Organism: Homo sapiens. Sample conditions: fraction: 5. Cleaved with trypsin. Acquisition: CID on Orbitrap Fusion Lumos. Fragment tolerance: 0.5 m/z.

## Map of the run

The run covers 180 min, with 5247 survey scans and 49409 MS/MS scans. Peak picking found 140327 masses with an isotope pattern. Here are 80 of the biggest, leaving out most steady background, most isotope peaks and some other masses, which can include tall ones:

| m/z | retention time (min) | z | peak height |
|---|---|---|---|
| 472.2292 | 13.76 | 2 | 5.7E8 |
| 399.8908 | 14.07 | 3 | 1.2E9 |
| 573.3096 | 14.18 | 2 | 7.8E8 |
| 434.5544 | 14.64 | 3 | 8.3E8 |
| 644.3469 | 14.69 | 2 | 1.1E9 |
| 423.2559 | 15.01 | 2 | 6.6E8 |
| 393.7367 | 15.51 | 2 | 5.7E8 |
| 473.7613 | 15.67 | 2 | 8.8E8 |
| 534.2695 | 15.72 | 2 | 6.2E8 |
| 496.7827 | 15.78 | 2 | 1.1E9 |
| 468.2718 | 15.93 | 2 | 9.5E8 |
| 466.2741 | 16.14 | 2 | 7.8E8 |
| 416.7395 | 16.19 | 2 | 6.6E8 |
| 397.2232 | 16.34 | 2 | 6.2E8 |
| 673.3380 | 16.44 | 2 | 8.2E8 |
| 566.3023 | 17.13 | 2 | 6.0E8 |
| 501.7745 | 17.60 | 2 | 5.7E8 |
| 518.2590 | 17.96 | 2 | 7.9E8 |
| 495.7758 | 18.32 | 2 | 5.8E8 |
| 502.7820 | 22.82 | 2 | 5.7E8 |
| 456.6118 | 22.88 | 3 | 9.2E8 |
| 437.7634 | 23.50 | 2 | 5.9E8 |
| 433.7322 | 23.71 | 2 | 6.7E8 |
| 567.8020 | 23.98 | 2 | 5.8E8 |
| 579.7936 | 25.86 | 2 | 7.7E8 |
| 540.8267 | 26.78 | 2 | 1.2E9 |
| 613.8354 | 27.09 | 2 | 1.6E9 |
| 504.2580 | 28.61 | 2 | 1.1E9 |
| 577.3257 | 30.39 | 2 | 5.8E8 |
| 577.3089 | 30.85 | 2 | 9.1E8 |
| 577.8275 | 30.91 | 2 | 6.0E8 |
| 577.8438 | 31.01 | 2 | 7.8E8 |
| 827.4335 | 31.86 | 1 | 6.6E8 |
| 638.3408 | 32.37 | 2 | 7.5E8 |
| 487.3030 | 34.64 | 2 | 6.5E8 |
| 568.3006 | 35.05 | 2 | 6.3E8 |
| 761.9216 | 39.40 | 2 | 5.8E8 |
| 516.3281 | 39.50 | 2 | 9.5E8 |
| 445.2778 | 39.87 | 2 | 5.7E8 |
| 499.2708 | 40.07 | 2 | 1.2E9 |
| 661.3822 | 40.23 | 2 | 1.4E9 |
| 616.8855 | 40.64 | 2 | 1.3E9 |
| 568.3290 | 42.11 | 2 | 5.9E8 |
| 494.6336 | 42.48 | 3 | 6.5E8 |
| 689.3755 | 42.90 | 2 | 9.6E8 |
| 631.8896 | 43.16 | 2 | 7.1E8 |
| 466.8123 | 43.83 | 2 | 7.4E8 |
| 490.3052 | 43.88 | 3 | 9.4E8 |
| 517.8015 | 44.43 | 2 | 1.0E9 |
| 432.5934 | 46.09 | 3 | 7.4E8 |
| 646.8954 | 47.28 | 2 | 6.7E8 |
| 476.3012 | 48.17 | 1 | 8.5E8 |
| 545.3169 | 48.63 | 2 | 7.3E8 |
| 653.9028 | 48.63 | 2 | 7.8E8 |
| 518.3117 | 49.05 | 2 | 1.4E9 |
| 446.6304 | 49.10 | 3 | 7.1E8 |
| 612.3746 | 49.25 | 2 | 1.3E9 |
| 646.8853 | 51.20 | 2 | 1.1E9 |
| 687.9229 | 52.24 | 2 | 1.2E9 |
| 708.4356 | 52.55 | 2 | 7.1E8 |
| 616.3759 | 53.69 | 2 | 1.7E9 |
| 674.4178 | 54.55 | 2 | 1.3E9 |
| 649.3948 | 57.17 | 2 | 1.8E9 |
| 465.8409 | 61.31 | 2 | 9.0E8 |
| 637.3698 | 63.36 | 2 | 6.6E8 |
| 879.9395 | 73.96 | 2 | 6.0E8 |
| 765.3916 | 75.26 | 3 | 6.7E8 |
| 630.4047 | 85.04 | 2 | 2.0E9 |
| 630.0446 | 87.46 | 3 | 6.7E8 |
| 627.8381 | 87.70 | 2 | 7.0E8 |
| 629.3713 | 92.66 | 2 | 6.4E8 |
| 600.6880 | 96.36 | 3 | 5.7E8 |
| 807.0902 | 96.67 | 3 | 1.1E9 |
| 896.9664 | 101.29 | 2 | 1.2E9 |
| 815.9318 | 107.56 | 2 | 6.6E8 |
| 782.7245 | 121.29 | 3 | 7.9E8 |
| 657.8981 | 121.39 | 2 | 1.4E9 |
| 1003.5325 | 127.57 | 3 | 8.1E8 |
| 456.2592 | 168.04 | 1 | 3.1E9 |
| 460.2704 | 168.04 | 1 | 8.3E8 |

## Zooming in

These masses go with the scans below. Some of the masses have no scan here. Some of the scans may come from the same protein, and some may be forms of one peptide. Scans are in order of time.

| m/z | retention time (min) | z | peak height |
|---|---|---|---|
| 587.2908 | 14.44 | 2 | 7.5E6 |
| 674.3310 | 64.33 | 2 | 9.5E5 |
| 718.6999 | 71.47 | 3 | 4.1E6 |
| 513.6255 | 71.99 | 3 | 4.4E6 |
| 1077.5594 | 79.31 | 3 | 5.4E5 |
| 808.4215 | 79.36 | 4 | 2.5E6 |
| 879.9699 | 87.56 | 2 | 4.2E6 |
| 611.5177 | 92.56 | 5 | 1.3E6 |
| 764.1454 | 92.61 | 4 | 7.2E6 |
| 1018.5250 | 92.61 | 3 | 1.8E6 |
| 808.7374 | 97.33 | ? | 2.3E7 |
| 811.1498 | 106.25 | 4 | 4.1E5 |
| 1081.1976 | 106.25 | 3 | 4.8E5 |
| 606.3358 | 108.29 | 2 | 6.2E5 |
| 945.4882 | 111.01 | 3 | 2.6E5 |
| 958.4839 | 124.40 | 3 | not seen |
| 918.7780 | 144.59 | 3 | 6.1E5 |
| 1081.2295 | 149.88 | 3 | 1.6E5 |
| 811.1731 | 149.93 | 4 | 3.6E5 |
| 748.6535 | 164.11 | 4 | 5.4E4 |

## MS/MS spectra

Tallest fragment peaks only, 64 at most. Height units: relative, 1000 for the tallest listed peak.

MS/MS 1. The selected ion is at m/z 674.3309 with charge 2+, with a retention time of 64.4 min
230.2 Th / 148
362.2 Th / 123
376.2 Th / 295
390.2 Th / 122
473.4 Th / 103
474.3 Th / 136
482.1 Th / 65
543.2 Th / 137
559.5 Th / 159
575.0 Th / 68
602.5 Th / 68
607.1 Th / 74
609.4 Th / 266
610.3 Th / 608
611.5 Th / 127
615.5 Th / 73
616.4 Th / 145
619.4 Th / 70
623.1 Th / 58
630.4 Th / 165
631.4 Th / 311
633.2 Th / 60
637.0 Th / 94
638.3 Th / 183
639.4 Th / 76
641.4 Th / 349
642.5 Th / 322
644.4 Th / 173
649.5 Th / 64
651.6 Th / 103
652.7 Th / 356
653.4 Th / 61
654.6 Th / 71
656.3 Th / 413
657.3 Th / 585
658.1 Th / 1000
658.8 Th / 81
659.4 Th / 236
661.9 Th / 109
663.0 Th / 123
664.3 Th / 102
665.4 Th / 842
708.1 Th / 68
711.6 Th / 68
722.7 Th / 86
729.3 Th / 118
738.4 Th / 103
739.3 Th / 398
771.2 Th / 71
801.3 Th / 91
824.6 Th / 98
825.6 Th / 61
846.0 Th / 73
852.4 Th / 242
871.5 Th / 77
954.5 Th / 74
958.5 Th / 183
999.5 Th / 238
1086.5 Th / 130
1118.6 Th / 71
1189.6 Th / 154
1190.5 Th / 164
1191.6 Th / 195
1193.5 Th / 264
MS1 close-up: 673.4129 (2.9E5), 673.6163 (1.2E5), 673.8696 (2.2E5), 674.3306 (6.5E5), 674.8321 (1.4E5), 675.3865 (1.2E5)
Annotation: 609.4 is y5+, 738.4 is y6+ +E, 958.5 is y8+ +GY, 390.2 is b1+ +(tmt)-C(cam), 610.3 is b3+ +GY, 739.3 is b4+ +E, 852.4 is b5+ +L, 999.5 is b6+ +F, 1086.5 is b7+ +S, 362.2 is a1+, 665.4 is precursor-H2O++
Peptide: (tmt)-C(cam)GYELFSSR, firm

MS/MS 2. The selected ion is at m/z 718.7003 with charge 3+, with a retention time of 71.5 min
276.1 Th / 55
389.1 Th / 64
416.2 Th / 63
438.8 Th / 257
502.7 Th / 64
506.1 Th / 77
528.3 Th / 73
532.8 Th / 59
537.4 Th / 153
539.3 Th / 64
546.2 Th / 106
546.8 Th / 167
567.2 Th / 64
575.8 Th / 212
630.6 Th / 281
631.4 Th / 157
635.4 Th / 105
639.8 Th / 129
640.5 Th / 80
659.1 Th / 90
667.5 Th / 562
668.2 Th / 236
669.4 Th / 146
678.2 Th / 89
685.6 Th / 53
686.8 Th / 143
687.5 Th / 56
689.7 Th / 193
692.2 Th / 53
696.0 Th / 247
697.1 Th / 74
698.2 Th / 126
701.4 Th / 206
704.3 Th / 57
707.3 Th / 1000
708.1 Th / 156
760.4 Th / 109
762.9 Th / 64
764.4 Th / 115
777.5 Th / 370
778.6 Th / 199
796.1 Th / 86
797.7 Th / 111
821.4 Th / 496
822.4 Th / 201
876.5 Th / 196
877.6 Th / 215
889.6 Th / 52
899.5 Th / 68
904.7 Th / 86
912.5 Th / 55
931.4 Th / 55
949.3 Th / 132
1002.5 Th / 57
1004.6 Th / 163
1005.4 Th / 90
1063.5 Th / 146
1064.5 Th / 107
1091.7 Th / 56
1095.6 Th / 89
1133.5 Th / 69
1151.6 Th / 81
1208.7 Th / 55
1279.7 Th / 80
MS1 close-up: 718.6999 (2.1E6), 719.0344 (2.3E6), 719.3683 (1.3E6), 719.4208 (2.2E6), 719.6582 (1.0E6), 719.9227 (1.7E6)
Annotation: 276.1 is y2+ +TR, 635.4 is y5+ +EET, 764.4 is y6+ +E, 821.4 is y7+ +G, 949.3 is y8+ +Q, 1063.5 is y9+ +N, 575.8 is y10++ +S, 639.8 is y11++ +Q, 689.7 is y12++ +V, 762.9 is y13++ +F, 416.2 is b2+ +(tmt)-SV, 777.5 is b5+ +TIF, 876.5 is b6+ +V, 438.8 is b6++, 1004.6 is b7+ +Q, 1091.7 is b8+ +S, 546.2 is b8++, 667.5 is b10++ +NQ, 696.0 is b11++ +G, 760.4 is b12++ +E, 889.6 is b14++ +EE, 1133.5 is y10-NH3+, 537.4 is b8-H2O++, 778.6 is b5+ isotope, 822.4 is y7+ isotope, 1005.4 is b7+ isotope, 1064.5 is y9+ isotope
Peptide: (tmt)-SVTIFVQSNQGEEETTR, firm

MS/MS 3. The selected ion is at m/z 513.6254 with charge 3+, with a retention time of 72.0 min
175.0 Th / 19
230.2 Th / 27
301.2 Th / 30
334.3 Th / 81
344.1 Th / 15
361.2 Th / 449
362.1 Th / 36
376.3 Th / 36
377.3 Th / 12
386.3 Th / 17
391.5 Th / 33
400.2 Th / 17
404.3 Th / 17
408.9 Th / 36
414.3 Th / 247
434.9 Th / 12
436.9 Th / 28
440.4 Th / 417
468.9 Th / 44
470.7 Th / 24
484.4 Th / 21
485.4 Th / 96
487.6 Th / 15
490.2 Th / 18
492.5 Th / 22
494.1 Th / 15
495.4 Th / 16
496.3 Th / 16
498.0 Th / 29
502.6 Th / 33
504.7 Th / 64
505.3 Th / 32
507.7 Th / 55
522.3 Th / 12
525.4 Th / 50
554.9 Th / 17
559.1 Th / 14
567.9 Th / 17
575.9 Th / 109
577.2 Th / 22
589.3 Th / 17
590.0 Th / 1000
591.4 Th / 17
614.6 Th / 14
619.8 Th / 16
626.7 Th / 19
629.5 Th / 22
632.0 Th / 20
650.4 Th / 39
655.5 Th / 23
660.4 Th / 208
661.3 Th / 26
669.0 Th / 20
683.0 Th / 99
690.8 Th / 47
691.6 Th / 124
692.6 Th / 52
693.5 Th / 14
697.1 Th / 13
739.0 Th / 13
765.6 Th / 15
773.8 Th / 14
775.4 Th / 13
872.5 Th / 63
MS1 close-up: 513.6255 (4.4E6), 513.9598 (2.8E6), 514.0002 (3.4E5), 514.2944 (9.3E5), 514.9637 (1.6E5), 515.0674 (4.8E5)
Annotation: 361.2 is y2+ +WR, 660.4 is y5+ +GIE, 872.5 is y7+ +PD, 436.9 is y7++, 301.2 is b1+ +(tmt)-A, 414.3 is b2+ +I, 334.3 is b4++ +PR, 440.4 is b6++ +PD, 468.9 is b7++ +G, 525.4 is b8++ +I, 590.0 is b9++ +E, 683.0 is b10++ +W, 650.4 is b4-NH3+, 362.1 is y2+ isotope, 661.3 is y5+ isotope
Peptide: (tmt)-AIPRPDGIEWR, firm

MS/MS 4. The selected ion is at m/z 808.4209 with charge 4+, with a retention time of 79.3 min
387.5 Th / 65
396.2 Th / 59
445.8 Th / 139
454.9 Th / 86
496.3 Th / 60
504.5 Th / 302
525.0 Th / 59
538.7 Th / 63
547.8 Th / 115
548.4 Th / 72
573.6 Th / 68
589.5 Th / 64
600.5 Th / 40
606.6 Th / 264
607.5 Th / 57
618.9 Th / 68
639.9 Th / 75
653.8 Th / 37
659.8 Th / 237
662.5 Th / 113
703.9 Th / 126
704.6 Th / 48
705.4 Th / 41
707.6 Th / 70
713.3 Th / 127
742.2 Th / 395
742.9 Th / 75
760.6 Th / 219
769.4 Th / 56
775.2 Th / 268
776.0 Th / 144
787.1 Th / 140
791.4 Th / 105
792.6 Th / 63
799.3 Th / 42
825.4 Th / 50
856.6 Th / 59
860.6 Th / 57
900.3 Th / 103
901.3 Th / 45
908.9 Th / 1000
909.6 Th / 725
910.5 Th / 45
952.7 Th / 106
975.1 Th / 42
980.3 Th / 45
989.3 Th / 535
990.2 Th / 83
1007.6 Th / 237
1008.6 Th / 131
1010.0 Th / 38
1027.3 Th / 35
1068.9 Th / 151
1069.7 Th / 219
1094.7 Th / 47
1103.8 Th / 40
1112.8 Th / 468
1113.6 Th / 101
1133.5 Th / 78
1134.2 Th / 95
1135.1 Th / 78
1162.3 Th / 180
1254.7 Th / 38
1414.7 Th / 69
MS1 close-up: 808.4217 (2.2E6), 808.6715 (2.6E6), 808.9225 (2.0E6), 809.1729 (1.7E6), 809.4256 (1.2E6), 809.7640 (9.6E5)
Annotation: 496.3 is y5++, 525.0 is y6++ +G, 639.9 is y8++ +TE, 703.9 is y9++ +Q, 760.6 is y10++ +L, 860.6 is y12++ +AE, 908.9 is y13++ +P, 606.6 is y13+++, 989.3 is y14++ +C(cam), 659.8 is y14+++, 1068.9 is y15++ +C(cam), 713.3 is y15+++, 1112.8 is y16++ +S, 742.2 is y16+++, 1162.3 is y17++ +V, 775.2 is y17+++, 454.9 is b6++, 1007.6 is b7+ +V, 504.5 is b7++, 1094.7 is b8+ +S, 547.8 is b8++, 1254.7 is b9+ +C(cam), 1414.7 is b10+ +C(cam), 856.6 is b13++ +PAE, 900.3 is y13-H2O++, 791.4 is b5-H2O+, 792.6 is b5-H2O+ isotope, 1008.6 is b7+ isotope
Peptide: (tmt)-EFTTTVVSC(cam)C(cam)PAELQTEGSNGK(tmt)K(tmt), firm

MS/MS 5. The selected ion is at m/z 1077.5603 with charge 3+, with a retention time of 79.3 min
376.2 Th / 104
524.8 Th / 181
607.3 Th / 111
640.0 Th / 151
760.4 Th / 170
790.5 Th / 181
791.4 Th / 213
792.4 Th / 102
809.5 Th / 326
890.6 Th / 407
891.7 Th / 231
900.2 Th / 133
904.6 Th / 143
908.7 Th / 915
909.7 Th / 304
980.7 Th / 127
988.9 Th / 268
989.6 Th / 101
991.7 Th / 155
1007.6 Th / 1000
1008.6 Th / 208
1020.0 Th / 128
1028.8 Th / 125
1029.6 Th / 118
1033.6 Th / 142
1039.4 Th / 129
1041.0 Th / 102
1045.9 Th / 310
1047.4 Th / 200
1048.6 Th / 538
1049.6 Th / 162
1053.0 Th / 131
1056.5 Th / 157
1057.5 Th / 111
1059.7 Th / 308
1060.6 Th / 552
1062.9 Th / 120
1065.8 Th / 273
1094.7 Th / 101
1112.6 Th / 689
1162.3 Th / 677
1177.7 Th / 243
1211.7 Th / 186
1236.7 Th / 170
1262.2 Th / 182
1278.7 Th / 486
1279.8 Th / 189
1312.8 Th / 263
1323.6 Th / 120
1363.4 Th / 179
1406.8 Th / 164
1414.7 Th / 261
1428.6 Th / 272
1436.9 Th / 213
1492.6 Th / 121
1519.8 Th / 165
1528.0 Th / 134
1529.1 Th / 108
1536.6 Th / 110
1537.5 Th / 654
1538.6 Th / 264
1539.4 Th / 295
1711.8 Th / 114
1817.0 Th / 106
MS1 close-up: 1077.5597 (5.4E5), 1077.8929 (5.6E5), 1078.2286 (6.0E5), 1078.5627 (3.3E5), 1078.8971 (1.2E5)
Same neutral mass as scan 4, at another charge and at about the same time. Recurring here: scan 4's b8+, b10+, y6++, y8++, y10++, y14++, y16++ and y17++.
Annotation: 376.2 is y1+ +K(tmt), 790.5 is y3+ +GK(tmt), 904.6 is y4+ +N, 991.7 is y5+ +S, 1048.6 is y6+ +G, 524.8 is y6++, 1177.7 is y7+ +E, 1278.7 is y8+ +T, 640.0 is y8++, 1406.8 is y9+ +Q, 1519.8 is y10+ +L, 760.4 is y10++, 1817.0 is y13+ +PAE, 988.9 is y14++ +C(cam), 1112.6 is y16++ +SC(cam), 1162.3 is y17++ +V, 1211.7 is y18++ +V, 1262.2 is y19++ +T, 1312.8 is y20++ +T, 1363.4 is y21++ +T, 1436.9 is y22++ +F, 607.3 is b3+ +(tmt)-EFT, 809.5 is b5+ +TT, 1007.6 is b7+ +VV, 1094.7 is b8+ +S, 1414.7 is b10+ +C(cam)C(cam), 1711.8 is b13+ +PAE, 900.2 is y13-H2O++, 791.4 is b5-H2O+, 890.6 is b6-H2O+, 1236.7 is b9-H2O+, 792.4 is b5-H2O+ isotope, 891.7 is b6-H2O+ isotope, 1008.6 is b7+ isotope, 1049.6 is y6+ isotope, 1279.8 is y8+ isotope
Peptide: (tmt)-EFTTTVVSC(cam)C(cam)PAELQTEGSNGK(tmt)K(tmt), firm

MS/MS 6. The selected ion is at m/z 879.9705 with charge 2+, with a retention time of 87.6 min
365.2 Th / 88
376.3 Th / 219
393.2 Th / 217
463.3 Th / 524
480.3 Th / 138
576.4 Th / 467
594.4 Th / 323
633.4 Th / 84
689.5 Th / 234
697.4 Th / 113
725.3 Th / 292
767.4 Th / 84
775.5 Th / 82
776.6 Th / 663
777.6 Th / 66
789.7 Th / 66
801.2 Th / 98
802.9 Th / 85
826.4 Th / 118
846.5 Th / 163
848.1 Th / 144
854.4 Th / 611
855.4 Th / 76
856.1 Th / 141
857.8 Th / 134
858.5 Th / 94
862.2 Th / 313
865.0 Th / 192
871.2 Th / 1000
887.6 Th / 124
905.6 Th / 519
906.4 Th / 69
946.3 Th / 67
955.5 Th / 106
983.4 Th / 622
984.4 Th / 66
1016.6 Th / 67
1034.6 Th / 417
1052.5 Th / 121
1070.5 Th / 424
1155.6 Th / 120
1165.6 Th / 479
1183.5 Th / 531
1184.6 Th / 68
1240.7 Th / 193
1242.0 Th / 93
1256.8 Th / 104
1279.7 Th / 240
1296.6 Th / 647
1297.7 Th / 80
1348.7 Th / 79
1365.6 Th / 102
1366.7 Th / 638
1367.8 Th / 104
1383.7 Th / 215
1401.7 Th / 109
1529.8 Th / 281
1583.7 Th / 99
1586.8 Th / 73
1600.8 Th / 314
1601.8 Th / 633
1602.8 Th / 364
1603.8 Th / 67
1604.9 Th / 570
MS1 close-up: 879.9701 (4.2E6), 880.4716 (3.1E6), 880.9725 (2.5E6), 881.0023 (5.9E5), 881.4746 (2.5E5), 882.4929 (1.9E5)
Annotation: 376.3 is y1+ +K(tmt), 463.3 is y2+ +S, 576.4 is y3+ +L, 689.5 is y4+ +L, 776.6 is y5+ +S, 905.6 is y6+ +E, 1034.6 is y7+ +E, 1165.6 is y8+ +M, 1279.7 is y9+ +N, 1366.7 is y10+ +S, 393.2 is b1+ +(tmt)-Y, 480.3 is b2+ +S, 594.4 is b3+ +N, 725.3 is b4+ +M, 854.4 is b5+ +E, 983.4 is b6+ +E, 1070.5 is b7+ +S, 1183.5 is b8+ +L, 1296.6 is b9+ +L, 1383.7 is b10+ +S, 887.6 is y6-H2O+, 1016.6 is y7-H2O+, 1348.7 is y10-H2O+, 1052.5 is b7-H2O+, 1365.6 is b10-H2O+, 365.2 is a1+, 697.4 is a4+, 826.4 is a5+, 955.5 is a6+, 1155.6 is a8+, 871.2 is precursor-H2O++, 777.6 is y5+ isotope, 855.4 is b5+ isotope, 906.4 is y6+ isotope, 984.4 is b6+ isotope, 1184.6 is b8+ isotope, 1297.7 is b9+ isotope, 1367.8 is y10+ isotope
Peptide: (tmt)-YSNMEESLLSK(tmt), firm

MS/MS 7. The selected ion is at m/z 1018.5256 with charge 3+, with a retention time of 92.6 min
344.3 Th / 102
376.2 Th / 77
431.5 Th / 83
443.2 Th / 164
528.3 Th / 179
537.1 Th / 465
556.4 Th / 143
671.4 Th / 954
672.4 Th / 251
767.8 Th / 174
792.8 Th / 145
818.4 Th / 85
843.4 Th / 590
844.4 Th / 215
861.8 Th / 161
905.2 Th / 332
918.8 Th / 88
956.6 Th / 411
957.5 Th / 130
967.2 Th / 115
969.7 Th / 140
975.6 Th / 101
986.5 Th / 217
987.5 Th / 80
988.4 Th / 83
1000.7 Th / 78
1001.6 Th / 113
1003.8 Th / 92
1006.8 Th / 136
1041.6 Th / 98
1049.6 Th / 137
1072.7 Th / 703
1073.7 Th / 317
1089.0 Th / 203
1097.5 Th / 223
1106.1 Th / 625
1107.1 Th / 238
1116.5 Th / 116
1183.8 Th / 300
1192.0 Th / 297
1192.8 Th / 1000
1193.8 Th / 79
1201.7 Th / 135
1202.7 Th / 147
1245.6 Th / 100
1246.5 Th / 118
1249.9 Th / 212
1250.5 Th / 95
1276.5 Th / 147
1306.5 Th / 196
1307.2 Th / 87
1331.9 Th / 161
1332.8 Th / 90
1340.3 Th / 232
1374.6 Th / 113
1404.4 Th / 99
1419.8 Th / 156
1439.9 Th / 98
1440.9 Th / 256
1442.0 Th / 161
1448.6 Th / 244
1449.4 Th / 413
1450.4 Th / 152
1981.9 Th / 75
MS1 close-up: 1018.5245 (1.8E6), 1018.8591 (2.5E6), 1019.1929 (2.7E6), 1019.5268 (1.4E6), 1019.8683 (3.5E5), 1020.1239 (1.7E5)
Annotation: 376.2 is y1+ +K(tmt), 431.5 is y3++ +K(tmt)Q, 975.6 is y4+ +N, 1072.7 is y5+ +P, 537.1 is y5++, 1201.7 is y6+ +E, 1419.8 is y8+ +SM, 767.8 is y9++ +N, 905.2 is y11++ +QF, 969.7 is y12++ +E, 1049.6 is y13++ +C(cam), 1106.1 is y14++ +L, 1192.0 is y16++ +GD, 1249.9 is y17++ +D, 1306.5 is y18++ +I, 344.3 is b1+ +(tmt)-N, 443.2 is b2+ +V, 556.4 is b3+ +I, 671.4 is b4+ +D, 843.4 is b6+ +GD, 956.6 is b7+ +L, 1116.5 is b8+ +C(cam), 1245.6 is b9+ +E, 1981.9 is b15+, 528.3 is a3+, 861.8 is y3+ or b13++, 1183.8 is y6-H2O+ or y16-NH3++, 672.4 is b4+ isotope, 844.4 is b6+ isotope, 957.5 is b7+ isotope, 1073.7 is y5+ isotope
Peptide: (tmt)-NVIDGDLC(cam)EQFNSMEPNK(tmt)QK(tmt), firm

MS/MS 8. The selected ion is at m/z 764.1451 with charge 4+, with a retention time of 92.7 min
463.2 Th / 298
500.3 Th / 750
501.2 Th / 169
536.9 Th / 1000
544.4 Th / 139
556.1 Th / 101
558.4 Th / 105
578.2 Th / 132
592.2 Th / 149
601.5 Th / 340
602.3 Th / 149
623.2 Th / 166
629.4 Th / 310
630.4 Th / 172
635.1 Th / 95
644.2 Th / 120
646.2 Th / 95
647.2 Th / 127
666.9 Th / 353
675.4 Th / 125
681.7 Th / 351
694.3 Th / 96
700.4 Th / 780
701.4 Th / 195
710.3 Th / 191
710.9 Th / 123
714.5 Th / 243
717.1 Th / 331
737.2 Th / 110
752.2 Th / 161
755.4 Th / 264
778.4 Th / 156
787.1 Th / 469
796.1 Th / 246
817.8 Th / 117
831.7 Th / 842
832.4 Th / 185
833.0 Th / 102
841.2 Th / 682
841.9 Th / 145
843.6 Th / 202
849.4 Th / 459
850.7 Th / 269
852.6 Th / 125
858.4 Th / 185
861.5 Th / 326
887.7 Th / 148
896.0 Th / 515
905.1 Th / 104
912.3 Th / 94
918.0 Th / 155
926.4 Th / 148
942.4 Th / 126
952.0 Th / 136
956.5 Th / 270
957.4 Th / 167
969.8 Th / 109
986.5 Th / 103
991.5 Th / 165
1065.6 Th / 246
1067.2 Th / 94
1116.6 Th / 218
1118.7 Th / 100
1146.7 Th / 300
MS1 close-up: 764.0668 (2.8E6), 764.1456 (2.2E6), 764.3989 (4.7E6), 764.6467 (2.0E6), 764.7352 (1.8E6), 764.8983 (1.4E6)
The same neutral mass as scan 7, in a different charge state and at about the same time. The peaks in common include that scan's b7+, b8+, y5++, y11++ and y12++.
Annotation: 536.9 is y5++, 601.5 is y6++ +E, 666.9 is y7++ +M, 841.2 is y10++ +FNS, 905.1 is y11++ +Q, 969.8 is y12++ +E, 956.5 is b7+, 1116.6 is b8+ +C(cam), 991.5 is b15++, 700.4 is y13+++ or a5+, 861.5 is y3+ or b13++, 957.4 is b7+ isotope
Peptide: (tmt)-NVIDGDLC(cam)EQFNSMEPNK(tmt)QK(tmt), firm

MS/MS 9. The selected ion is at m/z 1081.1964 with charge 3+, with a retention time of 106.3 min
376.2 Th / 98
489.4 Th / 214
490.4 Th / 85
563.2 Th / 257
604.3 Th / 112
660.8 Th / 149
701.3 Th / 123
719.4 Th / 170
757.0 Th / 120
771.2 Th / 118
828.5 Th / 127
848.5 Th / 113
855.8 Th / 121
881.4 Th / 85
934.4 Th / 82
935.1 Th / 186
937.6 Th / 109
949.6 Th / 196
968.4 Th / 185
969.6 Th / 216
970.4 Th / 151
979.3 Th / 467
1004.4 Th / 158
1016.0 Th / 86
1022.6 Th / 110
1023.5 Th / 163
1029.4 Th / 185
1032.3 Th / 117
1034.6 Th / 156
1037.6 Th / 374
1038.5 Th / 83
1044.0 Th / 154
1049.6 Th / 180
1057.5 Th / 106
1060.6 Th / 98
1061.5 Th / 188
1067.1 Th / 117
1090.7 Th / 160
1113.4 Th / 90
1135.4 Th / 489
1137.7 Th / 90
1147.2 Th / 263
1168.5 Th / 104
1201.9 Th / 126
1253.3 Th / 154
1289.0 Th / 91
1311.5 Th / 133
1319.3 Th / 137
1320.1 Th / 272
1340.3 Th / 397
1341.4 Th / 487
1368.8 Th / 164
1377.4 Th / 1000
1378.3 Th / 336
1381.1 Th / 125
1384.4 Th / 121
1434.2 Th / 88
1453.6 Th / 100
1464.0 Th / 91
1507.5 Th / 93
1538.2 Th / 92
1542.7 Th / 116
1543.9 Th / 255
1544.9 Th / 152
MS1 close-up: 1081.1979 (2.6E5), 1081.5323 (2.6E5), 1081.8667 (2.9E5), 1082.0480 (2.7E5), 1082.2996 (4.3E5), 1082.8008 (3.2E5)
Annotation: 376.2 is y1+ +K(tmt), 489.4 is y2+ +I, 604.3 is y3+ +D, 719.4 is y4+ +D, 848.5 is y5+ +E, 949.6 is y6+ +T, 1037.6 is y16++, 1137.7 is y18++ +AE, 1340.3 is y21++ +FEE, 563.2 is b3+ +(tmt)-SMD, 968.4 is b6+ +FEE, 1168.5 is b8+ +AE, 771.2 is b11++ +RSE, 934.4 is b14++ +PTQ, 969.6 is b15++ +A, 1090.7 is b17++ +LE, 1147.2 is b18++ +L, 1320.1 is b21++ +TED, 1377.4 is b22++ +D, 701.3 is y4-H2O+, 490.4 is y2+ isotope
Peptide: (tmt)-SMDFEEAERSEPTQALELTEDDIK(tmt), firm

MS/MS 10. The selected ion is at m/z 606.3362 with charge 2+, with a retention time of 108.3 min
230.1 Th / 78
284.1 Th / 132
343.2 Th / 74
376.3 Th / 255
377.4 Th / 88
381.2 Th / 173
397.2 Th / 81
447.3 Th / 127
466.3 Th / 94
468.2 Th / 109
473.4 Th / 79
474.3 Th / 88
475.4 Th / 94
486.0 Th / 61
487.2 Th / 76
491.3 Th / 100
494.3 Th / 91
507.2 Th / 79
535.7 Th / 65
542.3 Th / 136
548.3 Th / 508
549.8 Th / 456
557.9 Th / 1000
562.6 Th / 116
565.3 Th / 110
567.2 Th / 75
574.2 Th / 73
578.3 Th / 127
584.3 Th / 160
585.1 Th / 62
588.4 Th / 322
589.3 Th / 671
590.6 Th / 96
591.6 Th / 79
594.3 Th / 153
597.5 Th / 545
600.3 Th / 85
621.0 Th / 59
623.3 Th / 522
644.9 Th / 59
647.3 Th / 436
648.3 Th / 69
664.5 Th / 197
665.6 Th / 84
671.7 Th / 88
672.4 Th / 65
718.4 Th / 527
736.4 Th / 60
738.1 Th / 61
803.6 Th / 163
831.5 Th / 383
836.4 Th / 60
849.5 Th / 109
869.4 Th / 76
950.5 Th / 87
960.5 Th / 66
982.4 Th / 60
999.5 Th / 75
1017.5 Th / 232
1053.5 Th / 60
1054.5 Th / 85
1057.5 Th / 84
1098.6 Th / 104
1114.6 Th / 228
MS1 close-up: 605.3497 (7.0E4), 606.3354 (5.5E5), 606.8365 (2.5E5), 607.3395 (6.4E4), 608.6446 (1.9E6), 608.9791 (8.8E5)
Annotation: 623.3 is y5+, 869.4 is y7+ +MD, 343.2 is b1+ +(tmt)-L, 474.3 is b2+ +M, 589.3 is b3+ +D, 736.4 is b4+ +F, 849.5 is b5+ +L, 950.5 is b6+ +T, 718.4 is b4-H2O+, 831.5 is b5-H2O+, 597.5 is precursor-H2O++
Peptide: (tmt)-LMDFLTSR, firm

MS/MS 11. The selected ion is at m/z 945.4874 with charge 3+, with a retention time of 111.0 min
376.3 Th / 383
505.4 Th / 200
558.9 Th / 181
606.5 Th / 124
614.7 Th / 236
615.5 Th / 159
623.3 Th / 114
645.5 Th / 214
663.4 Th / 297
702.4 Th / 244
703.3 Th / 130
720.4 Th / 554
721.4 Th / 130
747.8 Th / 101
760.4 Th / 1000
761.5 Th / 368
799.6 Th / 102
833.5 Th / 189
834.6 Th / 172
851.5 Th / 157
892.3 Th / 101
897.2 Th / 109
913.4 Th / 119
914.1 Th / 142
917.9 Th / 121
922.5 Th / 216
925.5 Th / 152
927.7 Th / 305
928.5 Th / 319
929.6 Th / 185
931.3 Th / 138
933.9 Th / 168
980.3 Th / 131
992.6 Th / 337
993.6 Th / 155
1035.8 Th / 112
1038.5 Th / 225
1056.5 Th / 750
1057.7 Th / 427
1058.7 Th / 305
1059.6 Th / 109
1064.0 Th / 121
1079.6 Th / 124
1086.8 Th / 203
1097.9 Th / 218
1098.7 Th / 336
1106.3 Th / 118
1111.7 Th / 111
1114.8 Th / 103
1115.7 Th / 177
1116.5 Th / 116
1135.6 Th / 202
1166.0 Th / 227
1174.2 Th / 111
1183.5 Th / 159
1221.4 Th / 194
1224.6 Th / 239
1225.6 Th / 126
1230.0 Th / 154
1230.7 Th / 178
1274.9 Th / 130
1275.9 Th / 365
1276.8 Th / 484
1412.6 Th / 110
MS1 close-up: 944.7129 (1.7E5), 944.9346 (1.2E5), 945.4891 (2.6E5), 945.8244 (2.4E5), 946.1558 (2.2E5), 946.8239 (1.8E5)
Annotation: 376.3 is y1+ +K(tmt), 505.4 is y2+ +E, 606.5 is y3+ +T, 663.4 is y4+ +G, 720.4 is y5+ +G, 851.5 is y6+ +M, 1079.6 is y8+ +VE, 760.4 is b5+, 928.5 is b7+ +PA, 1056.5 is b8+ +Q, 992.6 is b16++, 1086.8 is b18++ +MG, 702.4 is y5-H2O+, 833.5 is y6-H2O+, 1135.6 is b9-H2O+, 1106.3 is b19-H2O++, 703.3 is y5-H2O+ isotope, 721.4 is y5+ isotope, 761.5 is b5+ isotope, 929.6 is b7+ isotope, 1057.7 is b8+ isotope
Peptide: (tmt)-SMQALPAQPESLC(cam)IVEMGGTEK(tmt), firm

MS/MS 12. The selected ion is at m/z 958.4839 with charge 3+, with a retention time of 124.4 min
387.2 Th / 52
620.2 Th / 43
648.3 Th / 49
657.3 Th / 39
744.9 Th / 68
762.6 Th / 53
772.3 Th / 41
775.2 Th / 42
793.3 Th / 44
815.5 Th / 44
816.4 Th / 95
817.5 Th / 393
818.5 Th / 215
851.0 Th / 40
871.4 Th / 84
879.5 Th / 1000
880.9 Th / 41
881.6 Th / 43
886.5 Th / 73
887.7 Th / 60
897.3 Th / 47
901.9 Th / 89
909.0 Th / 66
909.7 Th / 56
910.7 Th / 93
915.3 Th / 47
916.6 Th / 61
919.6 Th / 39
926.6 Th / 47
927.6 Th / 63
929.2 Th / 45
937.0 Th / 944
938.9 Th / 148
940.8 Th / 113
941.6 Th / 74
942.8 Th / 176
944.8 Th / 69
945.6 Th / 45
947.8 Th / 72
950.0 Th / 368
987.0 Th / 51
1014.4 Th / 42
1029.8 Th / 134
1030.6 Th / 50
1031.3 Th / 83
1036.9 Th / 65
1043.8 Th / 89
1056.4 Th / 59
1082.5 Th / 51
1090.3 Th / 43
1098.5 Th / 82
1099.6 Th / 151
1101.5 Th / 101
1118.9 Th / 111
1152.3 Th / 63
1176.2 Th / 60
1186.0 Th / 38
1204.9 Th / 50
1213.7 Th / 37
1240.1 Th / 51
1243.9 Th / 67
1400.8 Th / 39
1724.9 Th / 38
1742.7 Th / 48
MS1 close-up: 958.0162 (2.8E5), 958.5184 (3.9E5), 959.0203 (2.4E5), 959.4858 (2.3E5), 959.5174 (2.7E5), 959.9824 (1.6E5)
Annotation: no ion series assigned
Peptide: unassigned

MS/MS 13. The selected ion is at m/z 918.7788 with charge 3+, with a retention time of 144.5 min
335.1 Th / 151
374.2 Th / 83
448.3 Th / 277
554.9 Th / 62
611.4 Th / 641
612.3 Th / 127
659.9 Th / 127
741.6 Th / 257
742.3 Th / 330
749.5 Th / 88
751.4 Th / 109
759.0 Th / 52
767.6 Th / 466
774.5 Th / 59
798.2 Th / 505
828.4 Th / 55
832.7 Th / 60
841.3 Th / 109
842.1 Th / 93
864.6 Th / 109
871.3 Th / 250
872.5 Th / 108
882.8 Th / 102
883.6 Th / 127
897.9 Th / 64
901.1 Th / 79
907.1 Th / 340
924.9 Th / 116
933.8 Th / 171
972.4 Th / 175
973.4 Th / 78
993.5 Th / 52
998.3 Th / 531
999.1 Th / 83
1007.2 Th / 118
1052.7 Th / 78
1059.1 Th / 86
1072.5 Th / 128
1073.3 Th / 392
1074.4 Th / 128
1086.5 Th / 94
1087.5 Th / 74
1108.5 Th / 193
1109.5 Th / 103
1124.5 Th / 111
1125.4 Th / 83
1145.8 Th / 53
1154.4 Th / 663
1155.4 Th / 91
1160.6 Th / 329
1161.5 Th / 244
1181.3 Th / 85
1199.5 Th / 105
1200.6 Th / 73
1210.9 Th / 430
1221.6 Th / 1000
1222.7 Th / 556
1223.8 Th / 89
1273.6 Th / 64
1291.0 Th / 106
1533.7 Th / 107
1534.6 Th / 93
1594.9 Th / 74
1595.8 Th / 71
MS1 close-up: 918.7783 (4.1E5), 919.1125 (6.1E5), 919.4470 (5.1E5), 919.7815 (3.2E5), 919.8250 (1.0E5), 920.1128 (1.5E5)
Annotation: 335.1 is y2+ +C(cam)R, 611.4 is y4+ +YL, 742.3 is y5+ +M, 871.3 is y6+ +E, 972.4 is y7+ +T, 1073.3 is y8+ +T, 1160.6 is y9+ +S, 1273.6 is y10+ +L, 1533.7 is y12+ +PY, 767.6 is y12++, 751.4 is b5+, 864.6 is b6+ +I, 993.5 is b7+ +E, 1108.5 is b8+ +D, 554.9 is b8++, 1221.6 is b9+ +L, 659.9 is b10++ +P, 741.6 is b11++ +Y, 1594.9 is b12+ +L, 798.2 is b12++, 841.3 is b13++ +S, 1007.2 is b16++ +TTE, 1072.5 is b17++ +M, 1210.9 is b19++ +YL, 1291.0 is b20++ +C(cam), 998.3 is b16-H2O++, 448.3 is y3+ or b2+, 1154.4 is y19++ or b18++, 612.3 is y4+ isotope, 872.5 is y6+ isotope, 973.4 is y7+ isotope, 1074.4 is y8+ isotope, 1109.5 is b8+ isotope, 1161.5 is y9+ isotope, 1222.7 is b9+ isotope, 1534.6 is y12+ isotope, 1595.8 is b12+ isotope
Peptide: (tmt)-AFSSEIEDLPYLSTTEMYLC(cam)R, firm

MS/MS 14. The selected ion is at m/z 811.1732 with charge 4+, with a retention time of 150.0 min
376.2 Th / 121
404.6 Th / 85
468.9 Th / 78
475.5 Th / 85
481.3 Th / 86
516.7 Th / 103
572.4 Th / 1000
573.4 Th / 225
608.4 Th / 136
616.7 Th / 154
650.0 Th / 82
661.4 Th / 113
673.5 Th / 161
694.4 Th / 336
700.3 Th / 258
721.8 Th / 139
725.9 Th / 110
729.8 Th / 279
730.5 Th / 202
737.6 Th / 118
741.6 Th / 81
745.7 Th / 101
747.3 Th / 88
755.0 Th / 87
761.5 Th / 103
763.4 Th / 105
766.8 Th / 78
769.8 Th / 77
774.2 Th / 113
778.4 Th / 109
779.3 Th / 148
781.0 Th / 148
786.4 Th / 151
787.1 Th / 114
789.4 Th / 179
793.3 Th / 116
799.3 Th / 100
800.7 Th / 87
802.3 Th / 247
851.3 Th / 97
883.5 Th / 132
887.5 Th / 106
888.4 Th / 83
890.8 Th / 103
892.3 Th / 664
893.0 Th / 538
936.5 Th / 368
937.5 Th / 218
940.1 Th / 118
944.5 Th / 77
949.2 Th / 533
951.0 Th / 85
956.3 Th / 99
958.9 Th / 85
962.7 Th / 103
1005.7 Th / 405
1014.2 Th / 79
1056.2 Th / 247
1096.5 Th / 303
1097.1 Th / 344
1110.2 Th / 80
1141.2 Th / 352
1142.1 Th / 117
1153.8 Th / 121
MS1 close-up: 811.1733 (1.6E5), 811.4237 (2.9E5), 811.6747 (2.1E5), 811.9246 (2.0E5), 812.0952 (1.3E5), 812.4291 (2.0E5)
Annotation: 376.2 is y1+ +K(tmt), 475.5 is y2+ +V, 572.4 is y3+ +P, 700.3 is y4+ +Q, 673.5 is y10++, 786.4 is y12++ +LL, 1110.2 is y17++, 1153.8 is y18++ +S, 694.4 is b4+, 936.5 is b6+ +LE, 468.9 is b6++, 892.3 is b13++, 949.2 is b14++ +L, 1005.7 is b15++ +I, 1056.2 is b16++ +T, 1141.2 is b18++ +VA, 944.5 is y6-NH3+, 789.4 is b5-H2O+, 1096.5 is b17-H2O++, 573.4 is y3+ isotope, 937.5 is b6+ isotope
Peptide: (tmt)-DTTFLESDC(cam)DEQLLITVAFNQPVK(tmt), firm

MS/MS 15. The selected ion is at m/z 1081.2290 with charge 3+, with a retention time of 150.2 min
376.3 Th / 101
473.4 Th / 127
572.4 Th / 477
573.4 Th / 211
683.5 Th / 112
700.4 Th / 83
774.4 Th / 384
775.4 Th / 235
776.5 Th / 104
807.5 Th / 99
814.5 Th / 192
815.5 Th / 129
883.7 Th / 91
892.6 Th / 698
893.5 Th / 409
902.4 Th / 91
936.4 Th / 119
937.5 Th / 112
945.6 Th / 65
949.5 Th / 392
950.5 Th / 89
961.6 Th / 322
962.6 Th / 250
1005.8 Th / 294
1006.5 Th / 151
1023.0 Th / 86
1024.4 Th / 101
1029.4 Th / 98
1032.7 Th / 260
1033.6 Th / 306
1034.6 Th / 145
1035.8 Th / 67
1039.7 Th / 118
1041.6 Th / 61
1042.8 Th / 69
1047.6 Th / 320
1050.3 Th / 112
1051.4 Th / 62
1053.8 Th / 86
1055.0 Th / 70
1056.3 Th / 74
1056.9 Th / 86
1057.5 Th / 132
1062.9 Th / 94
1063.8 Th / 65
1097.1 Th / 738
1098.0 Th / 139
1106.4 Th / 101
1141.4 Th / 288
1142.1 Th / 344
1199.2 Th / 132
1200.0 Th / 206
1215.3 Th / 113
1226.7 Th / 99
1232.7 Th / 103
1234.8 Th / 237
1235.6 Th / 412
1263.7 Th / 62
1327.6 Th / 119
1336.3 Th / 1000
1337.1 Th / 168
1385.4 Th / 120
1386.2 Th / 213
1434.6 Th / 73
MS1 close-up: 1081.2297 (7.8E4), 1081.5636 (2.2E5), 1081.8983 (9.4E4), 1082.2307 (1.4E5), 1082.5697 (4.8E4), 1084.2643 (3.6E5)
The same neutral mass as scan 14, at another charge and at about the same time. Recurring here: that scan's b6+, b13++, b15++, b16++, b18++, y1+, y3+ and y4+.
Annotation: 376.3 is y1+ +K(tmt), 572.4 is y3+ +PV, 700.4 is y4+ +Q, 814.5 is y5+ +N, 961.6 is y6+ +F, 1032.7 is y7+ +A, 1232.7 is y9+ +TV, 807.5 is b5+, 936.4 is b6+ +E, 892.6 is b13++, 1005.8 is b15++ +LI, 1056.3 is b16++ +T, 1141.4 is b18++ +VA, 683.5 is y4-NH3+, 883.7 is b13-H2O++, 573.4 is y3+ isotope, 815.5 is y5+ isotope, 962.6 is y6+ isotope
Peptide: (tmt)-DTTFLESDC(cam)DEQLLITVAFNQPVK(tmt), good

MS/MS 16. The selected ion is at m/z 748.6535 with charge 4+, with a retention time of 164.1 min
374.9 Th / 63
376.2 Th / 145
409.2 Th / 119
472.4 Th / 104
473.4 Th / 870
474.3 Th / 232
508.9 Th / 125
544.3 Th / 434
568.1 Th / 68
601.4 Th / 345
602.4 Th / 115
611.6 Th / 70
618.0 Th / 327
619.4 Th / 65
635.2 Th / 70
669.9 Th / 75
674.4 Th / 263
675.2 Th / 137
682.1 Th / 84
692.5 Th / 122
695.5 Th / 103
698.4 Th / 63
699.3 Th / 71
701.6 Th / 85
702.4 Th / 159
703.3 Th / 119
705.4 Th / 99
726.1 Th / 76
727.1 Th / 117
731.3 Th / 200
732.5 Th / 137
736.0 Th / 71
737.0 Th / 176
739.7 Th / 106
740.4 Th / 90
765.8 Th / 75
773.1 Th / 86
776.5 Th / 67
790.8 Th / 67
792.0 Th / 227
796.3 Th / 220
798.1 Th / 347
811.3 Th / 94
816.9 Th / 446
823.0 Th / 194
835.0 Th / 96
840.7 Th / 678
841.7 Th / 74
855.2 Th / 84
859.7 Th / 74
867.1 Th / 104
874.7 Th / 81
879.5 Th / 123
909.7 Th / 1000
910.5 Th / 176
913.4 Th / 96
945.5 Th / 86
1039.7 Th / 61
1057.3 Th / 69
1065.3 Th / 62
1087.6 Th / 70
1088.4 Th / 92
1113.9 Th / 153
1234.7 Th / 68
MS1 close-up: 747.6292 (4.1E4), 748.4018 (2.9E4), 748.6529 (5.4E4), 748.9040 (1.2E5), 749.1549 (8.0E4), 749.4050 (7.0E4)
Annotation: 376.2 is y1+ +K(tmt), 473.4 is y2+ +P, 544.3 is y3+ +A, 601.4 is y4+ +G, 374.9 is y5++ +F, 701.6 is y11++, 765.8 is y12++ +E, 823.0 is y13++ +N, 879.5 is y14++ +L, 472.4 is b2+ +(tmt)-EL, 945.5 is b7+, 1087.6 is b9+ +AA, 1234.7 is b10+ +F, 618.0 is b10++, 796.3 is b13++ +LNE, 909.7 is b15++ +NL, 731.3 is b12++ or y5-NH3+, 474.3 is y2+ isotope, 602.4 is y4+ isotope
Peptide: (tmt)-ELAAEMAAAFLNENLPESIFGAPK(tmt), firm

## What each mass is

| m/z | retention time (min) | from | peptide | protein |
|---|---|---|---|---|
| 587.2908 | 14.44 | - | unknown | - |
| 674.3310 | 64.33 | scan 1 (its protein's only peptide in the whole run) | (tmt)-C(cam)GYELFSSR | MSRB1 (rests on one peptide) |
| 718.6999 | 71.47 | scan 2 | (tmt)-SVTIFVQSNQGEEETTR | TXNL1 |
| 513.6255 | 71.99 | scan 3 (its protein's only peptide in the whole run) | (tmt)-AIPRPDGIEWR | TENT2 (rests on one peptide) |
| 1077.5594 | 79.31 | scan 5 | (tmt)-EFTTTVVSC(cam)C(cam)PAELQTEGSNGK(tmt)K(tmt) | AARSD1 |
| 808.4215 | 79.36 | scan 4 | (tmt)-EFTTTVVSC(cam)C(cam)PAELQTEGSNGK(tmt)K(tmt) | AARSD1 |
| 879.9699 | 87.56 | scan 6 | (tmt)-YSNMEESLLSK(tmt) | PI4KA |
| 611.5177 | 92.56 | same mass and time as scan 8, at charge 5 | (tmt)-NVIDGDLC(cam)EQFNSMEPNK(tmt)QK(tmt) | SF3B3 |
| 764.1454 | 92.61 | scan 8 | (tmt)-NVIDGDLC(cam)EQFNSMEPNK(tmt)QK(tmt) | SF3B3 |
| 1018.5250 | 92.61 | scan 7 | (tmt)-NVIDGDLC(cam)EQFNSMEPNK(tmt)QK(tmt) | SF3B3 |
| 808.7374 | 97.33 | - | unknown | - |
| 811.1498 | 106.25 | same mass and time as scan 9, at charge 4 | (tmt)-SMDFEEAERSEPTQALELTEDDIK(tmt) | TXNL1 |
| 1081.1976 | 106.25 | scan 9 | (tmt)-SMDFEEAERSEPTQALELTEDDIK(tmt) | TXNL1 |
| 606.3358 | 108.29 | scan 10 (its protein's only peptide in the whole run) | (tmt)-LMDFLTSR | HMGXB3 (rests on one peptide) |
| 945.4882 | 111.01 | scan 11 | (tmt)-SMQALPAQPESLC(cam)IVEMGGTEK(tmt) | SF3B3 |
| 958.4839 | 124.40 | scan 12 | unknown | - |
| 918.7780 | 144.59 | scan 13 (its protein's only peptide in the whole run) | (tmt)-AFSSEIEDLPYLSTTEMYLC(cam)R | MSL1 (rests on one peptide) |
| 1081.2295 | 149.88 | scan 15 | (tmt)-DTTFLESDC(cam)DEQLLITVAFNQPVK(tmt) | TXNL1 |
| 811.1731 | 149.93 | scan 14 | (tmt)-DTTFLESDC(cam)DEQLLITVAFNQPVK(tmt) | TXNL1 |
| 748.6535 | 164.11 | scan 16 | (tmt)-ELAAEMAAAFLNENLPESIFGAPK(tmt) | SF3B3 |

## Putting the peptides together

- Scans 2, 9, 14 and 15: 3 peptides of Thioredoxin-like protein 1 (TXNL1, O43396). These scans cover residues 153-176, 203-226 and 243-259 of its 289 residues.
- Scans 7, 8, 11 and 16: 3 peptides of Splicing factor 3B subunit 3 (SF3B3, Q15393). These scans cover residues 629-650, 833-856 and 1172-1191 of its 1217 residues.